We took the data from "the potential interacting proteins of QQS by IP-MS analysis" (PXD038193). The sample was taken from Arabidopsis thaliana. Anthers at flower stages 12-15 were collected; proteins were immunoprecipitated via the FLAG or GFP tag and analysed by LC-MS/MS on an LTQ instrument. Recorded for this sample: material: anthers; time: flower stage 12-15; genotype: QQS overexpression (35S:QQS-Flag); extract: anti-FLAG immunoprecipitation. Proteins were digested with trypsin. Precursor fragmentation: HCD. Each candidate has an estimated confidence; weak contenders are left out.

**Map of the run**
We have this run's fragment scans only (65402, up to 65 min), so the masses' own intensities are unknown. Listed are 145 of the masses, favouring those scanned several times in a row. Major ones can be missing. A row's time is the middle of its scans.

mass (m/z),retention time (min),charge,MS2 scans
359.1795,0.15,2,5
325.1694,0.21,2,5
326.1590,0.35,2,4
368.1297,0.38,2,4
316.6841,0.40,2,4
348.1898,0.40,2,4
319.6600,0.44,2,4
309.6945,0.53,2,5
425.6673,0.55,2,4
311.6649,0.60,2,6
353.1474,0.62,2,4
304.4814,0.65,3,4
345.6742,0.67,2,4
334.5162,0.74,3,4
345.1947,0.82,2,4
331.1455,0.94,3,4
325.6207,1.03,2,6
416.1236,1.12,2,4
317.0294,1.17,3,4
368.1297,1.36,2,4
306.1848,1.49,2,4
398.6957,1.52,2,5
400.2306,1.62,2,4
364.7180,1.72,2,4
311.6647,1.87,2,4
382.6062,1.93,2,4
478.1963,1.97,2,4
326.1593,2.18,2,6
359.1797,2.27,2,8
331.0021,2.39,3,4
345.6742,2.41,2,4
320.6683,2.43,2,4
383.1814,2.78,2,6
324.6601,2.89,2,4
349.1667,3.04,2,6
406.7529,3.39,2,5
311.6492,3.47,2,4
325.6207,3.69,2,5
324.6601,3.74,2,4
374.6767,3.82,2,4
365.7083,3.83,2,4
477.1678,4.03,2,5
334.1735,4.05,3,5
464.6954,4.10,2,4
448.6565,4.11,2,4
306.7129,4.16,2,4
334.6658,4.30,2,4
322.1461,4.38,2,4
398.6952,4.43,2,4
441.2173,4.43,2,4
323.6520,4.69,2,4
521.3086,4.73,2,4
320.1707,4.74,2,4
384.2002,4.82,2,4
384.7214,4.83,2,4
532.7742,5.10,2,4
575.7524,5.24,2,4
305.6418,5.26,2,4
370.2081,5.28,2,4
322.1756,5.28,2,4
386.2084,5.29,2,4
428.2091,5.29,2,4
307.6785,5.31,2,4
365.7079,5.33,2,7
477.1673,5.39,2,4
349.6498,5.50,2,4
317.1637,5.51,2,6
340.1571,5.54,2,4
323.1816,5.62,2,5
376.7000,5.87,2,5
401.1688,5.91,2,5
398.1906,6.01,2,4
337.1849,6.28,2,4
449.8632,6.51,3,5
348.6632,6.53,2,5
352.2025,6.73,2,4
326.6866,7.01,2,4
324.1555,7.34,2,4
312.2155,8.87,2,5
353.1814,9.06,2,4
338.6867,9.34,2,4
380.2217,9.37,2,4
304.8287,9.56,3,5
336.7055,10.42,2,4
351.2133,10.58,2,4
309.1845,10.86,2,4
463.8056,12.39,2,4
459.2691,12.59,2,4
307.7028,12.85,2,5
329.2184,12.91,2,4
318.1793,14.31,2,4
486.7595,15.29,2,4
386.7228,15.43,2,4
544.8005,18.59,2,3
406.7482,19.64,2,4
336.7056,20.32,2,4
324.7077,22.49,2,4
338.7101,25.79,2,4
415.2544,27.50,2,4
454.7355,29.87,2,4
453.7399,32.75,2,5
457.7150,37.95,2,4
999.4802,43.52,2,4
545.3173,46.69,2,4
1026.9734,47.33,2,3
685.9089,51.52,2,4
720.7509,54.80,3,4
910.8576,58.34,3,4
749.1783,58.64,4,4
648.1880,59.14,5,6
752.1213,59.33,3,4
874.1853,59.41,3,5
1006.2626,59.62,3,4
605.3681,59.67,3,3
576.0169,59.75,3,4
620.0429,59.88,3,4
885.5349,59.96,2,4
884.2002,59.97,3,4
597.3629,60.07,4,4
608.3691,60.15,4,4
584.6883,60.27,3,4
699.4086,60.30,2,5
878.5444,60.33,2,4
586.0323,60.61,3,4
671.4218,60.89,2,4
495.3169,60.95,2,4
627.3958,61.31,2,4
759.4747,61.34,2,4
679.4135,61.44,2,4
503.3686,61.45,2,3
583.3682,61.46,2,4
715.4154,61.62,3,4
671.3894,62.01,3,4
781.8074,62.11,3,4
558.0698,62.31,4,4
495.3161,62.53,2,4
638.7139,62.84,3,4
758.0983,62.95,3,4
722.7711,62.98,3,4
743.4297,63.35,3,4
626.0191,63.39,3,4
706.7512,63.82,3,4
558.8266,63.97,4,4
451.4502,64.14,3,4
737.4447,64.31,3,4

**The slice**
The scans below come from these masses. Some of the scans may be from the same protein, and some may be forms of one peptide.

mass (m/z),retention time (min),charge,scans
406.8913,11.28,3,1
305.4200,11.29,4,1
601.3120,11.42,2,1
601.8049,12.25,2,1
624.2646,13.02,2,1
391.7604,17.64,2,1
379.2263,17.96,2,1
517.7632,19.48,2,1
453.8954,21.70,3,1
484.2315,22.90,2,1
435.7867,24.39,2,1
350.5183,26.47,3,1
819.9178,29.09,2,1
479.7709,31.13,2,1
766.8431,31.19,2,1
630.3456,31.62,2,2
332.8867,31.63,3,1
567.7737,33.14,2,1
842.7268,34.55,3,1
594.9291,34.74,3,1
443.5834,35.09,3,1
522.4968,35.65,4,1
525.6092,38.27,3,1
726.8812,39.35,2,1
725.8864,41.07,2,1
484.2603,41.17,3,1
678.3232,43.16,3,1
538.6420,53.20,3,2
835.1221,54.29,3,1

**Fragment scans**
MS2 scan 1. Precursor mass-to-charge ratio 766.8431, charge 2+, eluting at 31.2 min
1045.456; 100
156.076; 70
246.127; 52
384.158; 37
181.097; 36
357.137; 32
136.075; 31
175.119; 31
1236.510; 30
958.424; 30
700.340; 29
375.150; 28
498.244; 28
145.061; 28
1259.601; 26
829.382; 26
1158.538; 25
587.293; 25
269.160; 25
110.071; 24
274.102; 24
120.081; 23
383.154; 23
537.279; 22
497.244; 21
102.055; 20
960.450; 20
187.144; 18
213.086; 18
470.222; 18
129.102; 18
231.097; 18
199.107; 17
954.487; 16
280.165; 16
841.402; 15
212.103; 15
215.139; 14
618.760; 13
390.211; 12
Fragment annotation:
175.12 y1
390.21 y3
537.28 y4
700.34 y5
829.38 y6
958.42 y7
1045.46 y8
1158.54 y9
145.06 b2
274.10 b3
375.15 b4
357.14 b4-H2O
470.22 b5-H2O
187.14 int(TL-CO)
213.09 int(ET-H2O)
215.14 int(TL)
231.10 int(ET)
102.06 Imm-E
120.08 Imm-F
136.08 Imm-Y
Top candidate: SGETLSEEYFNTR (very strong, 99%)
Source protein: Endonuclease 1 (ENDO1, Q9SXA6)

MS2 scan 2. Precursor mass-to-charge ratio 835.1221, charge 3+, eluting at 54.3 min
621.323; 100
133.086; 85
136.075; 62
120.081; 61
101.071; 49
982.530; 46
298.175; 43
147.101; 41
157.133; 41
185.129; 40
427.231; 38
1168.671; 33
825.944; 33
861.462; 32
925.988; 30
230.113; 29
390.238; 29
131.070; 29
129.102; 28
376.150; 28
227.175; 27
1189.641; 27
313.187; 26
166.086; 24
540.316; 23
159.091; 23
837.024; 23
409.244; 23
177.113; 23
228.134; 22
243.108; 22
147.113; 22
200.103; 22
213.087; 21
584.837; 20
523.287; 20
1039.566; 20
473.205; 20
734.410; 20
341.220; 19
Fragment annotation:
147.11 y1
409.24 y3
621.32 y5
734.41 y6
1189.64 y10
825.94 y15++
861.46 y16++
925.99 y17++
982.53 y18++
185.13 b2
313.19 b3
427.23 b4
540.32 b5
129.10 y1-H2O
523.29 b5-NH3
157.13 a2
200.10 int(AQ)
213.09 int(PD)
227.18 int(LL)
228.13 int(NL)
243.11 int(QN)
341.22 int(NLL)
376.15 int(PDY)
101.07 Imm-Q
136.08 Imm-Y
Top candidate: IAQNLLEAGPAHVVENLLPDYVK (very strong, 99%)
Source protein: Endonuclease 1 (ENDO1, Q9SXA6)

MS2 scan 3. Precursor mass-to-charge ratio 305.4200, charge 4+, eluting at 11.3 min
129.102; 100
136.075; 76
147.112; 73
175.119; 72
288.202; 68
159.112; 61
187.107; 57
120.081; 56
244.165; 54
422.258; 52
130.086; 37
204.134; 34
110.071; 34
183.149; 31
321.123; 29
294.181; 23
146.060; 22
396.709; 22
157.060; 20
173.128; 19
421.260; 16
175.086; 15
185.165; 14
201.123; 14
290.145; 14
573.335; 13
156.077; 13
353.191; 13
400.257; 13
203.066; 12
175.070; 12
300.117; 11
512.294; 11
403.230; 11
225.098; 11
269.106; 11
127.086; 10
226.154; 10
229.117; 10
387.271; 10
Fragment annotation:
147.11 y1
204.13 y2
159.11 y3++
353.19 y6++
396.71 y7++
129.10 y1-H2O
130.09 y1-NH3
187.11 y2-NH3
185.17 a2
110.07 Imm-H
Top candidate: VLDVSHNHIGK (very strong, 99%)
Source protein: Geranylgeranyl transferase type-2 subunit alpha 1 (RGTA1, Q8VYB7)

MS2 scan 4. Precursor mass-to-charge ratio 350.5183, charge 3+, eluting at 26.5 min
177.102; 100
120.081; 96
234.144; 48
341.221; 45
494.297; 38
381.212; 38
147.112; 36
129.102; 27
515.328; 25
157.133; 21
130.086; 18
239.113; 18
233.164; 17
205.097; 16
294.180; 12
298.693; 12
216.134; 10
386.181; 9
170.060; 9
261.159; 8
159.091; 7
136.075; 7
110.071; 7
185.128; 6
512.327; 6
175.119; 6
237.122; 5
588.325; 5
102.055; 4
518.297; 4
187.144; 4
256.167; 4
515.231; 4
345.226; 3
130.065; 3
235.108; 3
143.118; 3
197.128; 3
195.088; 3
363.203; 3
Fragment annotation:
147.11 y1
294.18 y2
239.11 b2
386.18 b3
129.10 y1-H2O
130.09 y1-NH3
518.30 y4-NH3
102.06 Imm-E
110.07 Imm-H
120.08 Imm-F
Top candidate: THFEQLFK (very strong, 99%)
Source protein: LIM domain-containing protein PLIM2c (PLIM2C, Q500W4) (or a close relative)

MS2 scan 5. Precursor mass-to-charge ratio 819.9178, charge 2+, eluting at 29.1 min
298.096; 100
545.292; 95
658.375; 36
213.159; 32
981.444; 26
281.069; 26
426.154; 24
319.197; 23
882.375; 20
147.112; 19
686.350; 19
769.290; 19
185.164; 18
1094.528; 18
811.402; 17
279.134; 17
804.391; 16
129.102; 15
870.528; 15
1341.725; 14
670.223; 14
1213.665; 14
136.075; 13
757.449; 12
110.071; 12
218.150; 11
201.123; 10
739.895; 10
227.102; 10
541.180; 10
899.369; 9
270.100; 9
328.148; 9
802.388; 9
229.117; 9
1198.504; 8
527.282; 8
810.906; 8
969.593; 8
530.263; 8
Fragment annotation:
147.11 y1
218.15 y2
319.20 y3
545.29 y5
658.38 y6
757.45 y7
870.53 y8
969.59 y9
1213.67 y11
1341.73 y12
739.90 y13++
298.10 b2
426.15 b3
541.18 b4
670.22 b5
769.29 b6
882.38 b7
981.44 b8
1094.53 b9
129.10 y1-H2O
201.12 y2-NH3
527.28 y5-H2O
270.10 a2
810.91 precursor-H2O++
811.40 precursor-NH3++
185.16 int(VL-CO)
213.16 int(VL)
227.10 int(PE)
229.12 int(EV)
328.15 int(PET)
110.07 Imm-H
Top candidate: C[+57.0215]HQDEVLVLPETAK (strong, 90%)
Source protein: Gamma-glutamyl peptidase 1 (GGP1, Q9M0A7)

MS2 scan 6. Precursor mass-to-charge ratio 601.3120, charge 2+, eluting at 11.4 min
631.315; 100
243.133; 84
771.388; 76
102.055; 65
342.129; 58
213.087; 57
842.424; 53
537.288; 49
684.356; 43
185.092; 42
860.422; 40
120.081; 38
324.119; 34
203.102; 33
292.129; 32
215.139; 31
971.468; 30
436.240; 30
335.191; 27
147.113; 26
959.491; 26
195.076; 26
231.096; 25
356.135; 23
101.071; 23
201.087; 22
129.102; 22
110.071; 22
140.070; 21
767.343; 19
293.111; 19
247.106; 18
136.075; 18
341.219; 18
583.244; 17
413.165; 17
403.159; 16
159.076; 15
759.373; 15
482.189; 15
Fragment annotation:
631.32 y6
759.37 y7
860.42 y8
959.49 y9
243.13 b2
215.14 a2
101.07 Imm-Q
102.06 Imm-E
Top candidate: IEVTQPNGSTR (strong, 90%)
Source protein: Cysteine proteinase inhibitor 2 (CYS2, Q8L5T9)
Likely interfering peptide: ETEASFTTSTK, charge 2, m/z 601.28; its peaks: y1 147.11, b2 231.10, y3 335.19, y4 436.24, y5 537.29, y6 684.36, y7 771.39, y8 842.42, y9 971.47

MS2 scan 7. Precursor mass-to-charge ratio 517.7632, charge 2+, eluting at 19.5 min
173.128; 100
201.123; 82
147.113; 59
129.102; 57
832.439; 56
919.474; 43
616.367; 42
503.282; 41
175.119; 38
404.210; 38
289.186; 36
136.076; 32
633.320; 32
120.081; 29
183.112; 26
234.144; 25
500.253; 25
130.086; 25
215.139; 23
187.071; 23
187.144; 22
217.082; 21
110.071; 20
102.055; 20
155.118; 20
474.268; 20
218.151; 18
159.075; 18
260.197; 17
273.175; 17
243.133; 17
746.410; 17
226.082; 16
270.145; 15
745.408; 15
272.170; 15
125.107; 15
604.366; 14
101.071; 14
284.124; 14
Fragment annotation:
147.11 y1
234.14 y2
129.10 y1-H2O
130.09 y1-NH3
226.08 b2-H2O
102.06 a1
Top candidate: ENAELMISK (strong, 90%)
Source protein: Haloacid dehalogenase-like hydrolase domain-containing protein Sgpp (SGPP, Q9ZVJ5)
Likely interfering peptide: LSSELVDAAK, charge 2, m/z 516.78; its peaks: b2 201.12, y2 218.15, y3 289.19, y5 503.28, y6 616.37, y7 745.41, y8 832.44, y9 919.47

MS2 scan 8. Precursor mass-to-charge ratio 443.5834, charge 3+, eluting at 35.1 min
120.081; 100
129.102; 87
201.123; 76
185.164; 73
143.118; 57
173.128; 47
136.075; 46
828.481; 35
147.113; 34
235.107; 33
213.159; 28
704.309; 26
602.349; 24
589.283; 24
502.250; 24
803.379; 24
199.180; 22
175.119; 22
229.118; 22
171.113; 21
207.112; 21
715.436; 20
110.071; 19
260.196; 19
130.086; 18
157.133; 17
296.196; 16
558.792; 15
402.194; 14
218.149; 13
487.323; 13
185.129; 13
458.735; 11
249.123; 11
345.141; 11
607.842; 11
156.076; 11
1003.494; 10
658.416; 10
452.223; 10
Fragment annotation:
175.12 y1
452.22 y3
589.28 y4
704.31 y5
803.38 y6
402.19 y6++
458.74 y7++
1003.49 y8
502.25 y8++
558.79 y9++
213.16 b2
185.16 a2
110.07 Imm-H
136.08 Imm-Y
Top candidate: VLLSIVDHYNR (very strong, 99%)
Source protein: 26S proteasome non-ATPase regulatory subunit 7 homolog A (RPN8A, O24412) (or a close relative)

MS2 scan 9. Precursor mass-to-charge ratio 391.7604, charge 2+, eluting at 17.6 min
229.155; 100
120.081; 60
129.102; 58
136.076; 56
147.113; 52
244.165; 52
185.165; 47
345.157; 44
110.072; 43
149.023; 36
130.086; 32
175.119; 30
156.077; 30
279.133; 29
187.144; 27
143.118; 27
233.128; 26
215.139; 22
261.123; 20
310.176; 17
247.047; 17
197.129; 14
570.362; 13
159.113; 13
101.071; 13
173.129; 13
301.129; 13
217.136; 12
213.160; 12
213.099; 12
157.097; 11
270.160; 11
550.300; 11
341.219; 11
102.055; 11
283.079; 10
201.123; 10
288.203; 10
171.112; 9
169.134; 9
Fragment annotation:
147.11 y1
244.17 y2
570.36 y5
213.16 b2
341.22 b3
129.10 y1-H2O
130.09 y1-NH3
185.17 a2
101.07 Imm-Q
Top candidate: VLQVVPK (weak, 45%) or VLLNPVK (weak, 45%)
Source protein: Geranylgeranyl transferase type-2 subunit alpha 1 (RGTA1, Q8VYB7), if the peptide is right

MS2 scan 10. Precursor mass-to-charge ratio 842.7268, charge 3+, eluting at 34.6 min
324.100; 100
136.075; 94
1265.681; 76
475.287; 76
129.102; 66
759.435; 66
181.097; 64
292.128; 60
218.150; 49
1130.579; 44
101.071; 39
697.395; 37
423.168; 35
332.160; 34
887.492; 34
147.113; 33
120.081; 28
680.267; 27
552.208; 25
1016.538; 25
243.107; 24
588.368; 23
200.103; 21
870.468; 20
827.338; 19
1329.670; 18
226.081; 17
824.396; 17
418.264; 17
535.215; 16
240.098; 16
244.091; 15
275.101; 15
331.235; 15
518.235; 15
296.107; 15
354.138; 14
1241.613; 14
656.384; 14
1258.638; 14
Fragment annotation:
147.11 y1
218.15 y2
331.24 y3
418.26 y4
475.29 y5
588.37 y6
759.44 y8
887.49 y9
1016.54 y10
1130.58 y11
1258.64 y12
1329.67 y13
324.10 b2
423.17 b3
552.21 b4
680.27 b5
827.34 b6
129.10 y1-H2O
870.47 y9-NH3
1241.61 y12-NH3
296.11 a2
200.10 int(QA)
226.08 int(NE-H2O)
243.11 int(NQ)
244.09 int(NE)
518.24 int(QFNQ)
101.07 Imm-Q
120.08 Imm-F
136.08 Imm-Y
Top candidate: YC[+57.0215]VEQFNQQAQNEQGNIGSIAK (very strong, 99%)
Source protein: Cysteine proteinase inhibitor 2 (CYS2, Q8L5T9)

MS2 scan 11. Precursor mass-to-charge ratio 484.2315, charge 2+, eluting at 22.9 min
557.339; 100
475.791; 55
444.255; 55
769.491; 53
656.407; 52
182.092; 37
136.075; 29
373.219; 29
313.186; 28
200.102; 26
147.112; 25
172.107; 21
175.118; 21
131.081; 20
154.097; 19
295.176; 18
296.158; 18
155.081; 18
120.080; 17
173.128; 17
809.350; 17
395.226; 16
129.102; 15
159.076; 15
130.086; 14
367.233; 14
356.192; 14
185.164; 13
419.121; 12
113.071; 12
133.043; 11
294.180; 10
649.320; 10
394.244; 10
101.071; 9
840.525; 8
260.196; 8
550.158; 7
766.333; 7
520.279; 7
Fragment annotation:
147.11 y1
294.18 y2
129.10 y1-H2O
130.09 y1-NH3
120.08 Imm-F
Top candidate: LNAEMDFK (strong, 90%)
Source protein: Geranylgeranyl transferase type-2 subunit alpha 1 (RGTA1, Q8VYB7)

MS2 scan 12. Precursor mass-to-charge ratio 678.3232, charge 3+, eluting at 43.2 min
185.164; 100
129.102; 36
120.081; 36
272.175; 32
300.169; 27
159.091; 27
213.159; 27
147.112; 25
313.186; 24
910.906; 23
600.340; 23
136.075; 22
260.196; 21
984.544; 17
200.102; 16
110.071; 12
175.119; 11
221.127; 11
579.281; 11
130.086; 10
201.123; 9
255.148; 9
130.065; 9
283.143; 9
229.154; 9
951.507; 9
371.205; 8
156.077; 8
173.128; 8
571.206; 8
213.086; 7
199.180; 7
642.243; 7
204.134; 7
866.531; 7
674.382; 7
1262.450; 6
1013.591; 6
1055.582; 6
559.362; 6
Fragment annotation:
147.11 y1
260.20 y2
559.36 y4
674.38 y5
910.91 y16++
213.16 b2
129.10 y1-H2O
130.09 y1-NH3
185.16 a2
173.13 int(IS-CO)
201.12 int(IS)
272.18 int(WI-CO)
300.17 int(WI)
110.07 Imm-H
120.08 Imm-F
159.09 Imm-W
Top candidate: VISGSSHDAFENDDWILK (strong, 90%)
Source protein: Gamma-glutamyl peptidase 1 (GGP1, Q9M0A7)

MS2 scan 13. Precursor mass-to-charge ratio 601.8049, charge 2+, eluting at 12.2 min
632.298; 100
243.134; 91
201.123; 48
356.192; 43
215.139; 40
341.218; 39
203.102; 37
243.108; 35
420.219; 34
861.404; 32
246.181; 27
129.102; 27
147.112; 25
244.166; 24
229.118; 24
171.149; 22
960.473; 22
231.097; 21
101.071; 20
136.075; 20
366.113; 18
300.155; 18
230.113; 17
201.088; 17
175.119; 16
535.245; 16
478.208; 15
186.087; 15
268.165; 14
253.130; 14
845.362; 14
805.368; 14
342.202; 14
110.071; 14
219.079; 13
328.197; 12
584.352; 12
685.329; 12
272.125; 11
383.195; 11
Against scan 6, this peptide measures about 0.99 Da heavier. Recurring here: scan 6's b2. Moved by the same mass: that scan's y6 to 632.30, y8 to 861.40, y9 to 960.47.
Fragment annotation:
175.12 y1
420.22 y4
535.25 y5
632.30 y6
861.40 y8
960.47 y9
243.13 b2
342.20 b3
215.14 a2
101.07 Imm-Q
Top candidate: IEVTQPN[+0.9840]GSTR (very strong, 99%)
Source protein: Cysteine proteinase inhibitor 2 (CYS2, Q8L5T9)

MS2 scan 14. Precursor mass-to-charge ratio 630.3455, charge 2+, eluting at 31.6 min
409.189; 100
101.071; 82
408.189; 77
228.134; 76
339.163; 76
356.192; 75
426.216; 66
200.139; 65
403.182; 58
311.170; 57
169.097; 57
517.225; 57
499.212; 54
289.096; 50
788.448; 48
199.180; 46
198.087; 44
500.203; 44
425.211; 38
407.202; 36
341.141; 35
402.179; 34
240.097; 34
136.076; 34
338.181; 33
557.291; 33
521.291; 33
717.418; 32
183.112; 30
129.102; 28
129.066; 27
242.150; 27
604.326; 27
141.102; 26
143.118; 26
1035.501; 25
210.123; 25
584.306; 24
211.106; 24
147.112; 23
Fragment annotation:
147.11 y1
604.33 y6
717.42 y7
788.45 y8
129.10 y1-H2O
240.10 b2-H2O
341.14 b3-H2O
101.07 Imm-Q
Top candidate: EQTLALASGLEK (strong, 90%)
Source protein: Flavonol 3-O-glucosyltransferase UGT89B1 (UGT89B1, Q9C9B0)

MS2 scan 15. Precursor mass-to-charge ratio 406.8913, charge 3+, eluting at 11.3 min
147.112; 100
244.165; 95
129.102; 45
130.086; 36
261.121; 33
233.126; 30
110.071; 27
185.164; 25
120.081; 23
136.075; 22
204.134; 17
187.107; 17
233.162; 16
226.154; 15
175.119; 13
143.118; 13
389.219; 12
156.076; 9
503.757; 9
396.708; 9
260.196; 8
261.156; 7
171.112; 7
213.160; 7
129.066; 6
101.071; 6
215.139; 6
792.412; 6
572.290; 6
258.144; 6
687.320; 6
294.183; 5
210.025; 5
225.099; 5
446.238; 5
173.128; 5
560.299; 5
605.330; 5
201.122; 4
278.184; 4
Same neutral mass as scan 3, in a different charge state and at about the same time. Shared peaks include that scan's y1, y2 and y7++.
Fragment annotation:
147.11 y1
204.13 y2
792.41 y7
396.71 y7++
446.24 y8++
503.76 y9++
560.30 y10++
213.16 b2
129.10 y1-H2O
130.09 y1-NH3
187.11 y2-NH3
185.16 a2
110.07 Imm-H
Top candidate: VLDVSHNHIGK (very strong, 99%)
Source protein: Geranylgeranyl transferase type-2 subunit alpha 1 (RGTA1, Q8VYB7)

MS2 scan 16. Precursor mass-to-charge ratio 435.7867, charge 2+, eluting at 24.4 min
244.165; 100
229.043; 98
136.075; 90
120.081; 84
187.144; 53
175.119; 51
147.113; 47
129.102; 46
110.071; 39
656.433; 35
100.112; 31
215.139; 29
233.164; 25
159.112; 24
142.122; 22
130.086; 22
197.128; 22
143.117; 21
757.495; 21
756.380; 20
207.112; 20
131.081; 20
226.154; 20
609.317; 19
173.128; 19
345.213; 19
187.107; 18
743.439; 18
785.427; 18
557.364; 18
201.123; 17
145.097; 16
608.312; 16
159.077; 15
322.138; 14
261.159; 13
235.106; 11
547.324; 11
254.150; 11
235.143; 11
Fragment annotation:
147.11 y1
244.17 y2
345.21 y3
557.36 y5
656.43 y6
215.14 b2
129.10 y1-H2O
130.09 y1-NH3
226.15 y2-H2O
197.13 b2-H2O
187.14 a2
Top candidate: ITVLVTPK (very strong, 99%)
Source protein: Flavonol 3-O-glucosyltransferase UGT89B1 (UGT89B1, Q9C9B0)

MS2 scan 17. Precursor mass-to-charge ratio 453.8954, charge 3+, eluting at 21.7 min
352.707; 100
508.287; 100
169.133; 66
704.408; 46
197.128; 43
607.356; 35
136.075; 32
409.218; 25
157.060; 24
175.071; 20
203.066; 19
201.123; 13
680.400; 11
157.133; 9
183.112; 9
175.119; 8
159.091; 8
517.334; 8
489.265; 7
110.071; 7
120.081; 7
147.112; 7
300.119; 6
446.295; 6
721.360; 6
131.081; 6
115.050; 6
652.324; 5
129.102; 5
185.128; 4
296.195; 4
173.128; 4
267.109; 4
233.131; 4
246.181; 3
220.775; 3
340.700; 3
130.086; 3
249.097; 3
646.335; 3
Fragment annotation:
147.11 y1
489.27 y5
652.32 y6
267.11 b2
129.10 y1-H2O
130.09 y1-NH3
249.10 b2-H2O
110.07 Imm-H
136.08 Imm-Y
159.09 Imm-W
Top candidate: EHVVGWYSTGPK (strong, 90%)
Source protein: 26S proteasome non-ATPase regulatory subunit 7 homolog A (RPN8A, O24412)
Likely interfering peptide: SDPVVSFR, charge 2, m/z 453.74; its peaks: y1 175.12, b2 203.07, b3 300.12, y3 409.22, y4 508.29, y5 607.36, y6 704.41

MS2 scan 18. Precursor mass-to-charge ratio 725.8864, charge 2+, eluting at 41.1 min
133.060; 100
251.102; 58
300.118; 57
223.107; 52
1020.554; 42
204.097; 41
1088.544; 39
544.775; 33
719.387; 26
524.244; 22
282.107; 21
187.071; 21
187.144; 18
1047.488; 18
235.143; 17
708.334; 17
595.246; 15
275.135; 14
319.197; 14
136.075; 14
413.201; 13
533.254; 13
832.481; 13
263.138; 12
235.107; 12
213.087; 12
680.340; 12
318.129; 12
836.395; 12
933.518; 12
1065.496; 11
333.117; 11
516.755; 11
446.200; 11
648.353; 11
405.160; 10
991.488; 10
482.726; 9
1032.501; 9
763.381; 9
Fragment annotation:
319.20 y3
648.35 y6
719.39 y7
832.48 y8
933.52 y9
1020.55 y10
318.13 b3
300.12 b3-H2O
413.20 b4-H2O
Top candidate: DTTISTLATEVTAK (very strong, 99%)
Source protein: 26S proteasome non-ATPase regulatory subunit 7 homolog A (RPN8A, O24412) (or a close relative)

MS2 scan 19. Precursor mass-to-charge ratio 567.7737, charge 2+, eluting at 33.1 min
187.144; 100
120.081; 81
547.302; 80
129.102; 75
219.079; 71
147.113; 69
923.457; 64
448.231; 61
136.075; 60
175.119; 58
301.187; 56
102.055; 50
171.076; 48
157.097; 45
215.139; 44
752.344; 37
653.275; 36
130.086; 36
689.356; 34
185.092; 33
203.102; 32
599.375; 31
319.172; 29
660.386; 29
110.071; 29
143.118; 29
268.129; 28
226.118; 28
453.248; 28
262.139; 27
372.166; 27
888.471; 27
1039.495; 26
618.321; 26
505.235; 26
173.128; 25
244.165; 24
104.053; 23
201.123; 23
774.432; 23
Fragment annotation:
175.12 y1
448.23 y3
547.30 y4
660.39 y5
774.43 y6
888.47 y7
219.08 a2
104.05 Imm-M
Top candidate: DMNNLVC[+57.0215]LR (very strong, 99%)
Source protein: Geranylgeranyl transferase type-2 subunit alpha 1 (RGTA1, Q8VYB7)

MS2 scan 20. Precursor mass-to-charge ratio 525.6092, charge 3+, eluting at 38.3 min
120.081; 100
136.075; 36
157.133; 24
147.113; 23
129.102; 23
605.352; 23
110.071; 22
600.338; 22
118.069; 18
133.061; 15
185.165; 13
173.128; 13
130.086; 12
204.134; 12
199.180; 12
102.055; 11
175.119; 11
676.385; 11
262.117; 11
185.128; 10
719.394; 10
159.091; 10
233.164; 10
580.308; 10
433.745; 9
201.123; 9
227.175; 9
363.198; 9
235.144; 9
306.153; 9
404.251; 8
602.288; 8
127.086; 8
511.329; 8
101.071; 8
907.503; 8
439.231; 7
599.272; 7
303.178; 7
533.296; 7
Fragment annotation:
147.11 y1
404.25 y4
719.39 y7
580.31 b5
129.10 y1-H2O
130.09 y1-NH3
102.06 a1
110.07 Imm-H
120.08 Imm-F
Top candidate: EHTLVFEDSISGIK (strong, 90%)
Source protein: Haloacid dehalogenase-like hydrolase domain-containing protein Sgpp (SGPP, Q9ZVJ5)

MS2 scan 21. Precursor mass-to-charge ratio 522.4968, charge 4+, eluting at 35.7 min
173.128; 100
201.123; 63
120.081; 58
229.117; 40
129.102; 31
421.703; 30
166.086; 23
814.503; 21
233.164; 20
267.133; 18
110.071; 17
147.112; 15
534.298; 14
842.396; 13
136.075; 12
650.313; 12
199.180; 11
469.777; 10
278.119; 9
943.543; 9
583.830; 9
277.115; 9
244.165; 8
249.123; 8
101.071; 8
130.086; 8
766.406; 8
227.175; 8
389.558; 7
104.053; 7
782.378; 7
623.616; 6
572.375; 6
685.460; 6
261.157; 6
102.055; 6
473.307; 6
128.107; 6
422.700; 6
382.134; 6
Fragment annotation:
147.11 y1
261.16 y2
650.31 y5
422.70 y7++
201.12 b2
842.40 b7
421.70 b7++
129.10 y1-H2O
130.09 y1-NH3
173.13 a2
382.13 int(EDH)
101.07 Imm-Q
102.06 Imm-E
110.07 Imm-H
120.08 Imm-F
136.08 Imm-Y
Top candidate: SIEDHLFC[+57.0215]IQGHPEYNK (strong, 90%)
Source protein: Gamma-glutamyl peptidase 1 (GGP1, Q9M0A7)

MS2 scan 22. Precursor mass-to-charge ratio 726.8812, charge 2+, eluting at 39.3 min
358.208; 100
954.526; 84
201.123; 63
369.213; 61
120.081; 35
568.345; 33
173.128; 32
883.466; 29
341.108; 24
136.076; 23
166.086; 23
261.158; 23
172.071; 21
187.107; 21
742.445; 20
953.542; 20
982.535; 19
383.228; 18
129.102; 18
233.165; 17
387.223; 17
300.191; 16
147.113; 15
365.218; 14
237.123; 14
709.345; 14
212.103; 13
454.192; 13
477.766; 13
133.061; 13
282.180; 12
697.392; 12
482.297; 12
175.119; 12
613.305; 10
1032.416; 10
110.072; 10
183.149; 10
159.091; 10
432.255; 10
Fragment annotation:
147.11 y1
261.16 y2
358.21 y3
568.35 y5
697.39 y6
883.47 y7
982.54 y8
172.07 b2
129.10 y1-H2O
341.11 b4-NH3
454.19 b5-NH3
159.09 Imm-W
Top candidate: GNEGLVWEPIPNK (very strong, 99%)
Source protein: Geranylgeranyl transferase type-2 subunit alpha 1 (RGTA1, Q8VYB7)
Likely interfering peptide: TVVSIPNGPSALAVK, charge 2, m/z 726.93; its peaks: b2 201.12, b3 300.19, b4 387.22, y8 742.45, y10 953.54

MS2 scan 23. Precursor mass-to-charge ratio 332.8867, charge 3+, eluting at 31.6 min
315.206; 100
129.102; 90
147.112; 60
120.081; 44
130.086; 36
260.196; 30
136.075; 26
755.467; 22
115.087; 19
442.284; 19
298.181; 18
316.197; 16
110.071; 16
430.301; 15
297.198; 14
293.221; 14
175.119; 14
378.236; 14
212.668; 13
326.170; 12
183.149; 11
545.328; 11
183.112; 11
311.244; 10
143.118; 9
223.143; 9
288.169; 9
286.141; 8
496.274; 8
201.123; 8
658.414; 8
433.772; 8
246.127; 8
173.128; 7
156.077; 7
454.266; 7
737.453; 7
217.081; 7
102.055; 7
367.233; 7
Fragment annotation:
147.11 y1
260.20 y2
430.30 y4
545.33 y5
658.41 y6
755.47 y7
378.24 y7++
442.28 y8++
737.45 b7
129.10 y1-H2O
130.09 y1-NH3
433.77 y8-NH3++
311.24 a3
286.14 int(LDG)
326.17 int(PLD)
454.27 int(KPLD)
496.27 int(PLDGL)
Top candidate: IKPLDGLIK (very strong, 99%)
Source protein: Haloacid dehalogenase-like hydrolase domain-containing protein Sgpp (SGPP, Q9ZVJ5)

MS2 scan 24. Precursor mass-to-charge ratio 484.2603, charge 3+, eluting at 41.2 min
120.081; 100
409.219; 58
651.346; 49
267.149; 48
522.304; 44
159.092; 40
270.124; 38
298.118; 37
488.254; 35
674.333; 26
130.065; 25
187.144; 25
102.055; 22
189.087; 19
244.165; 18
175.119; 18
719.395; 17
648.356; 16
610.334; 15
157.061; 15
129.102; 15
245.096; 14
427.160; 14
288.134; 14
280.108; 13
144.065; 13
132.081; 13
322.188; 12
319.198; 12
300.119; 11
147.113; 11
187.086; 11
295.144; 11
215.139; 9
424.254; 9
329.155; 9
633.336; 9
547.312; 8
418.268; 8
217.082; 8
Same neutral mass as scan 18, in a different charge state and at about the same time. Recurring here: that scan's y3, y6 and y7.
Fragment annotation:
147.11 y1
319.20 y3
418.27 y4
547.31 y5
648.36 y6
719.40 y7
217.08 b2
129.10 y1-H2O
300.12 b3-H2O
189.09 a2
102.06 Imm-E
Top candidate: DTTISTLATEVTAK (strong, 90%)
Source protein: 26S proteasome non-ATPase regulatory subunit 7 homolog A (RPN8A, O24412) (or a close relative)

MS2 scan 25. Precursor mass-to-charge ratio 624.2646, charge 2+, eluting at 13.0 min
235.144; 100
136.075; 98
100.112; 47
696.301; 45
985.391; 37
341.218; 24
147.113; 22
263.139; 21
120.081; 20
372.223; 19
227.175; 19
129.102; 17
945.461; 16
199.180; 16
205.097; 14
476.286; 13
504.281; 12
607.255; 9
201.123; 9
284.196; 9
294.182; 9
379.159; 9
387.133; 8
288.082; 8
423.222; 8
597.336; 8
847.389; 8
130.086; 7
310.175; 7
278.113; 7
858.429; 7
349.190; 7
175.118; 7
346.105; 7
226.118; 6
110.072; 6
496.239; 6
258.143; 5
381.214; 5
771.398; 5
Fragment annotation:
147.11 y1
310.18 y2
696.30 y5
985.39 y8
263.14 b2
129.10 y1-H2O
130.09 y1-NH3
235.14 a2
387.13 int(PC[+57.0215]E)
136.08 Imm-Y
Top candidate: YVSSDPC[+57.0215]EYK (strong, 90%)
Source protein: Geranylgeranyl transferase type-2 subunit alpha 1 (RGTA1, Q8VYB7)
Likely interfering peptide: FGVSSSSPQPQK, charge 2, m/z 624.81; its peaks: b2 205.10, y3 372.22, y5 597.34, y7 771.40, y8 858.43, y9 945.46

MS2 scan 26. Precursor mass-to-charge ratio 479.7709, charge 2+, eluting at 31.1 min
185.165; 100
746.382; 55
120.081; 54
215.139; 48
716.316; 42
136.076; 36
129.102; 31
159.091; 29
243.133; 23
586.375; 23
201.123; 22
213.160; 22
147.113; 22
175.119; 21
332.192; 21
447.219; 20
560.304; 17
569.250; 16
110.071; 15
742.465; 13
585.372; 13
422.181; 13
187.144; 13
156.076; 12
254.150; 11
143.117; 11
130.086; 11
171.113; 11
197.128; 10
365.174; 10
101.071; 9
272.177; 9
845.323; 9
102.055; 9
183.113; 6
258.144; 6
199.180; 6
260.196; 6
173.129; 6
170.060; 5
Fragment annotation:
147.11 y1
332.19 y3
447.22 y4
560.30 y5
746.38 y6
213.16 b2
129.10 y1-H2O
130.09 y1-NH3
258.14 y2-NH3
185.17 a2
101.07 Imm-Q
159.09 Imm-W
Top candidate: LVWLDGQK (very strong, 99%)
Source protein: Geranylgeranyl transferase type-2 subunit alpha 1 (RGTA1, Q8VYB7)

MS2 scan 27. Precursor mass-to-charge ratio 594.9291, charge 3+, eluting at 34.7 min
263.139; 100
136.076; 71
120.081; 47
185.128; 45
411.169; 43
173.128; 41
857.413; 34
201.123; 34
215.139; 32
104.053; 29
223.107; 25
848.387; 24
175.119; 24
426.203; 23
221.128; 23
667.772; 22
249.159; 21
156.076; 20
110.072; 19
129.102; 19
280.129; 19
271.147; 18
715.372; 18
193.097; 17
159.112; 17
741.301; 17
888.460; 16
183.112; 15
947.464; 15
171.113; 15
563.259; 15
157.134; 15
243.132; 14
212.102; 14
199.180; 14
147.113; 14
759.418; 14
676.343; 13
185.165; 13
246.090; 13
Fragment annotation:
175.12 y1
667.77 y11++
741.30 y12++
201.12 b2
183.11 b2-H2O
173.13 a2
110.07 Imm-H
120.08 Imm-F
Top candidate: VTTFGDEGEHWDSFR (moderate, 65%)
Source protein: Gamma-glutamyl peptidase 1 (GGP1, Q9M0A7), if the peptide is right

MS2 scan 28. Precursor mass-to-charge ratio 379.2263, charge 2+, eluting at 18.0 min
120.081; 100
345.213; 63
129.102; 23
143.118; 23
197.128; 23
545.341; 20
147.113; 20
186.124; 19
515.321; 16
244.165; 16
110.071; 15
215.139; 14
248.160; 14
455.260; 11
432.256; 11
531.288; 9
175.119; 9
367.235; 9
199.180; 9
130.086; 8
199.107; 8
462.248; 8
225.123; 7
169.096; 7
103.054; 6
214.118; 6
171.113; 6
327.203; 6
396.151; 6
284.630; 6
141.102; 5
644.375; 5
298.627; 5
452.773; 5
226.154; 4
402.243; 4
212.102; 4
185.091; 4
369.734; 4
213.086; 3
Fragment annotation:
147.11 y1
248.16 y2
345.21 y3
515.32 y5
129.10 y1-H2O
130.09 y1-NH3
327.20 y3-H2O
225.12 b2-H2O
215.14 a2
Top candidate: ELGIPTK (moderate, 80%)
Source protein: 26S proteasome non-ATPase regulatory subunit 7 homolog A (RPN8A, O24412) (or a close relative), if the peptide is right

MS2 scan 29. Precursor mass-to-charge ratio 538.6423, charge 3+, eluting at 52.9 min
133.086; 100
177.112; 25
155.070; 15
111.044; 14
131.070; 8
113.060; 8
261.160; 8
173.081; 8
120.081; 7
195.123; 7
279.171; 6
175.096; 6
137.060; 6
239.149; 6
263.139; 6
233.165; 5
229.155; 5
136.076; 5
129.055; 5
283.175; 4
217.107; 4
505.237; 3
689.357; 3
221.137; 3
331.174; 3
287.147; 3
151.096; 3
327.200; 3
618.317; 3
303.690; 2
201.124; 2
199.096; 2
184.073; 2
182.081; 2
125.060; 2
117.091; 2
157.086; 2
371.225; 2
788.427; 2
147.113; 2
Fragment annotation: -
Top candidate: unknown

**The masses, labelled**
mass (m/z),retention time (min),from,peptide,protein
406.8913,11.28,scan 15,VLDVSHNHIGK,RGTA1
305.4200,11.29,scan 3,VLDVSHNHIGK,RGTA1
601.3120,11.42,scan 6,IEVTQPNGSTR,CYS2
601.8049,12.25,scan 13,IEVTQPN[+0.9840]GSTR,CYS2
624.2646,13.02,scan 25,YVSSDPC[+57.0215]EYK,RGTA1
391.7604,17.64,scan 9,VLQVVPK (only a guess),"RGTA1, if the peptide is right"
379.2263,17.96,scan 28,ELGIPTK (uncertain),"RPN8A (or a close relative), if the peptide is right"
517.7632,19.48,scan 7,ENAELMISK,SGPP
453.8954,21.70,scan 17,EHVVGWYSTGPK,RPN8A
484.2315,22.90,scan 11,LNAEMDFK,RGTA1
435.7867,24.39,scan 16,ITVLVTPK,UGT89B1
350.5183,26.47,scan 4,THFEQLFK,PLIM2C (or a close relative)
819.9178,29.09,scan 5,C[+57.0215]HQDEVLVLPETAK,GGP1
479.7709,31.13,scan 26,LVWLDGQK,RGTA1
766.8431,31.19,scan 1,SGETLSEEYFNTR,ENDO1
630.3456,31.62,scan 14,EQTLALASGLEK,UGT89B1
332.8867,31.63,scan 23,IKPLDGLIK,SGPP
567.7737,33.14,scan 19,DMNNLVC[+57.0215]LR,RGTA1
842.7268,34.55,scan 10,YC[+57.0215]VEQFNQQAQNEQGNIGSIAK,CYS2
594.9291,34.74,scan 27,VTTFGDEGEHWDSFR (uncertain),"GGP1, if the peptide is right"
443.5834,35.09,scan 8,VLLSIVDHYNR,RPN8A (or a close relative)
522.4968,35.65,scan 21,SIEDHLFC[+57.0215]IQGHPEYNK,GGP1
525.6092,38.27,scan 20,EHTLVFEDSISGIK,SGPP
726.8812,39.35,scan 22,GNEGLVWEPIPNK,RGTA1
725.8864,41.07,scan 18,DTTISTLATEVTAK,RPN8A (or a close relative)
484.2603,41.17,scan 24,DTTISTLATEVTAK,RPN8A (or a close relative)
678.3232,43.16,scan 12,VISGSSHDAFENDDWILK,GGP1
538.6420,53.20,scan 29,unknown,-
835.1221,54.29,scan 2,IAQNLLEAGPAHVVENLLPDYVK,ENDO1

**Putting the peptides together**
- Scans 1 and 2: 2 peptides of Endonuclease 1 (ENDO1, Q9SXA6). These scans cover residues 40-62 and 258-270 of its 305 residues.
- Scans 3, 11, 15, 19, 22, 25 and 26: 6 peptides of Geranylgeranyl transferase type-2 subunit alpha 1 (RGTA1, Q8VYB7). These scans cover residues 303-315, 329-338, 406-413, 509-517, 584-594 and 667-674 of its 678 residues. Scan 9 may belong here too.
- Scans 5, 12 and 21: 3 peptides of Gamma-glutamyl peptidase 1 (GGP1, Q9M0A7). These scans cover residues 64-81, 154-167 and 181-197 of its 250 residues. Scan 27 may belong here too.
- Scans 6, 10 and 13: 2 peptides of Cysteine proteinase inhibitor 2 (CYS2, Q8L5T9). These scans cover residues 57-78 and 109-119 of its 147 residues.
- Scans 7, 20 and 23: 3 peptides of Haloacid dehalogenase-like hydrolase domain-containing protein Sgpp (SGPP, Q9ZVJ5). These scans cover residues 107-115, 136-144 and 182-195 of its 244 residues.
- Scans 8, 17, 18 and 24: 3 peptides of 26S proteasome non-ATPase regulatory subunit 7 homolog A (RPN8A, O24412). These scans cover residues 23-33, 96-107 and 189-202 of its 308 residues. 2 of the peptides could also come from a close relative. Scan 28 may belong here too.
- Scans 14 and 16: 2 peptides of Flavonol 3-O-glucosyltransferase UGT89B1 (UGT89B1, Q9C9B0). These scans cover residues 46-53 and 296-307 of its 473 residues.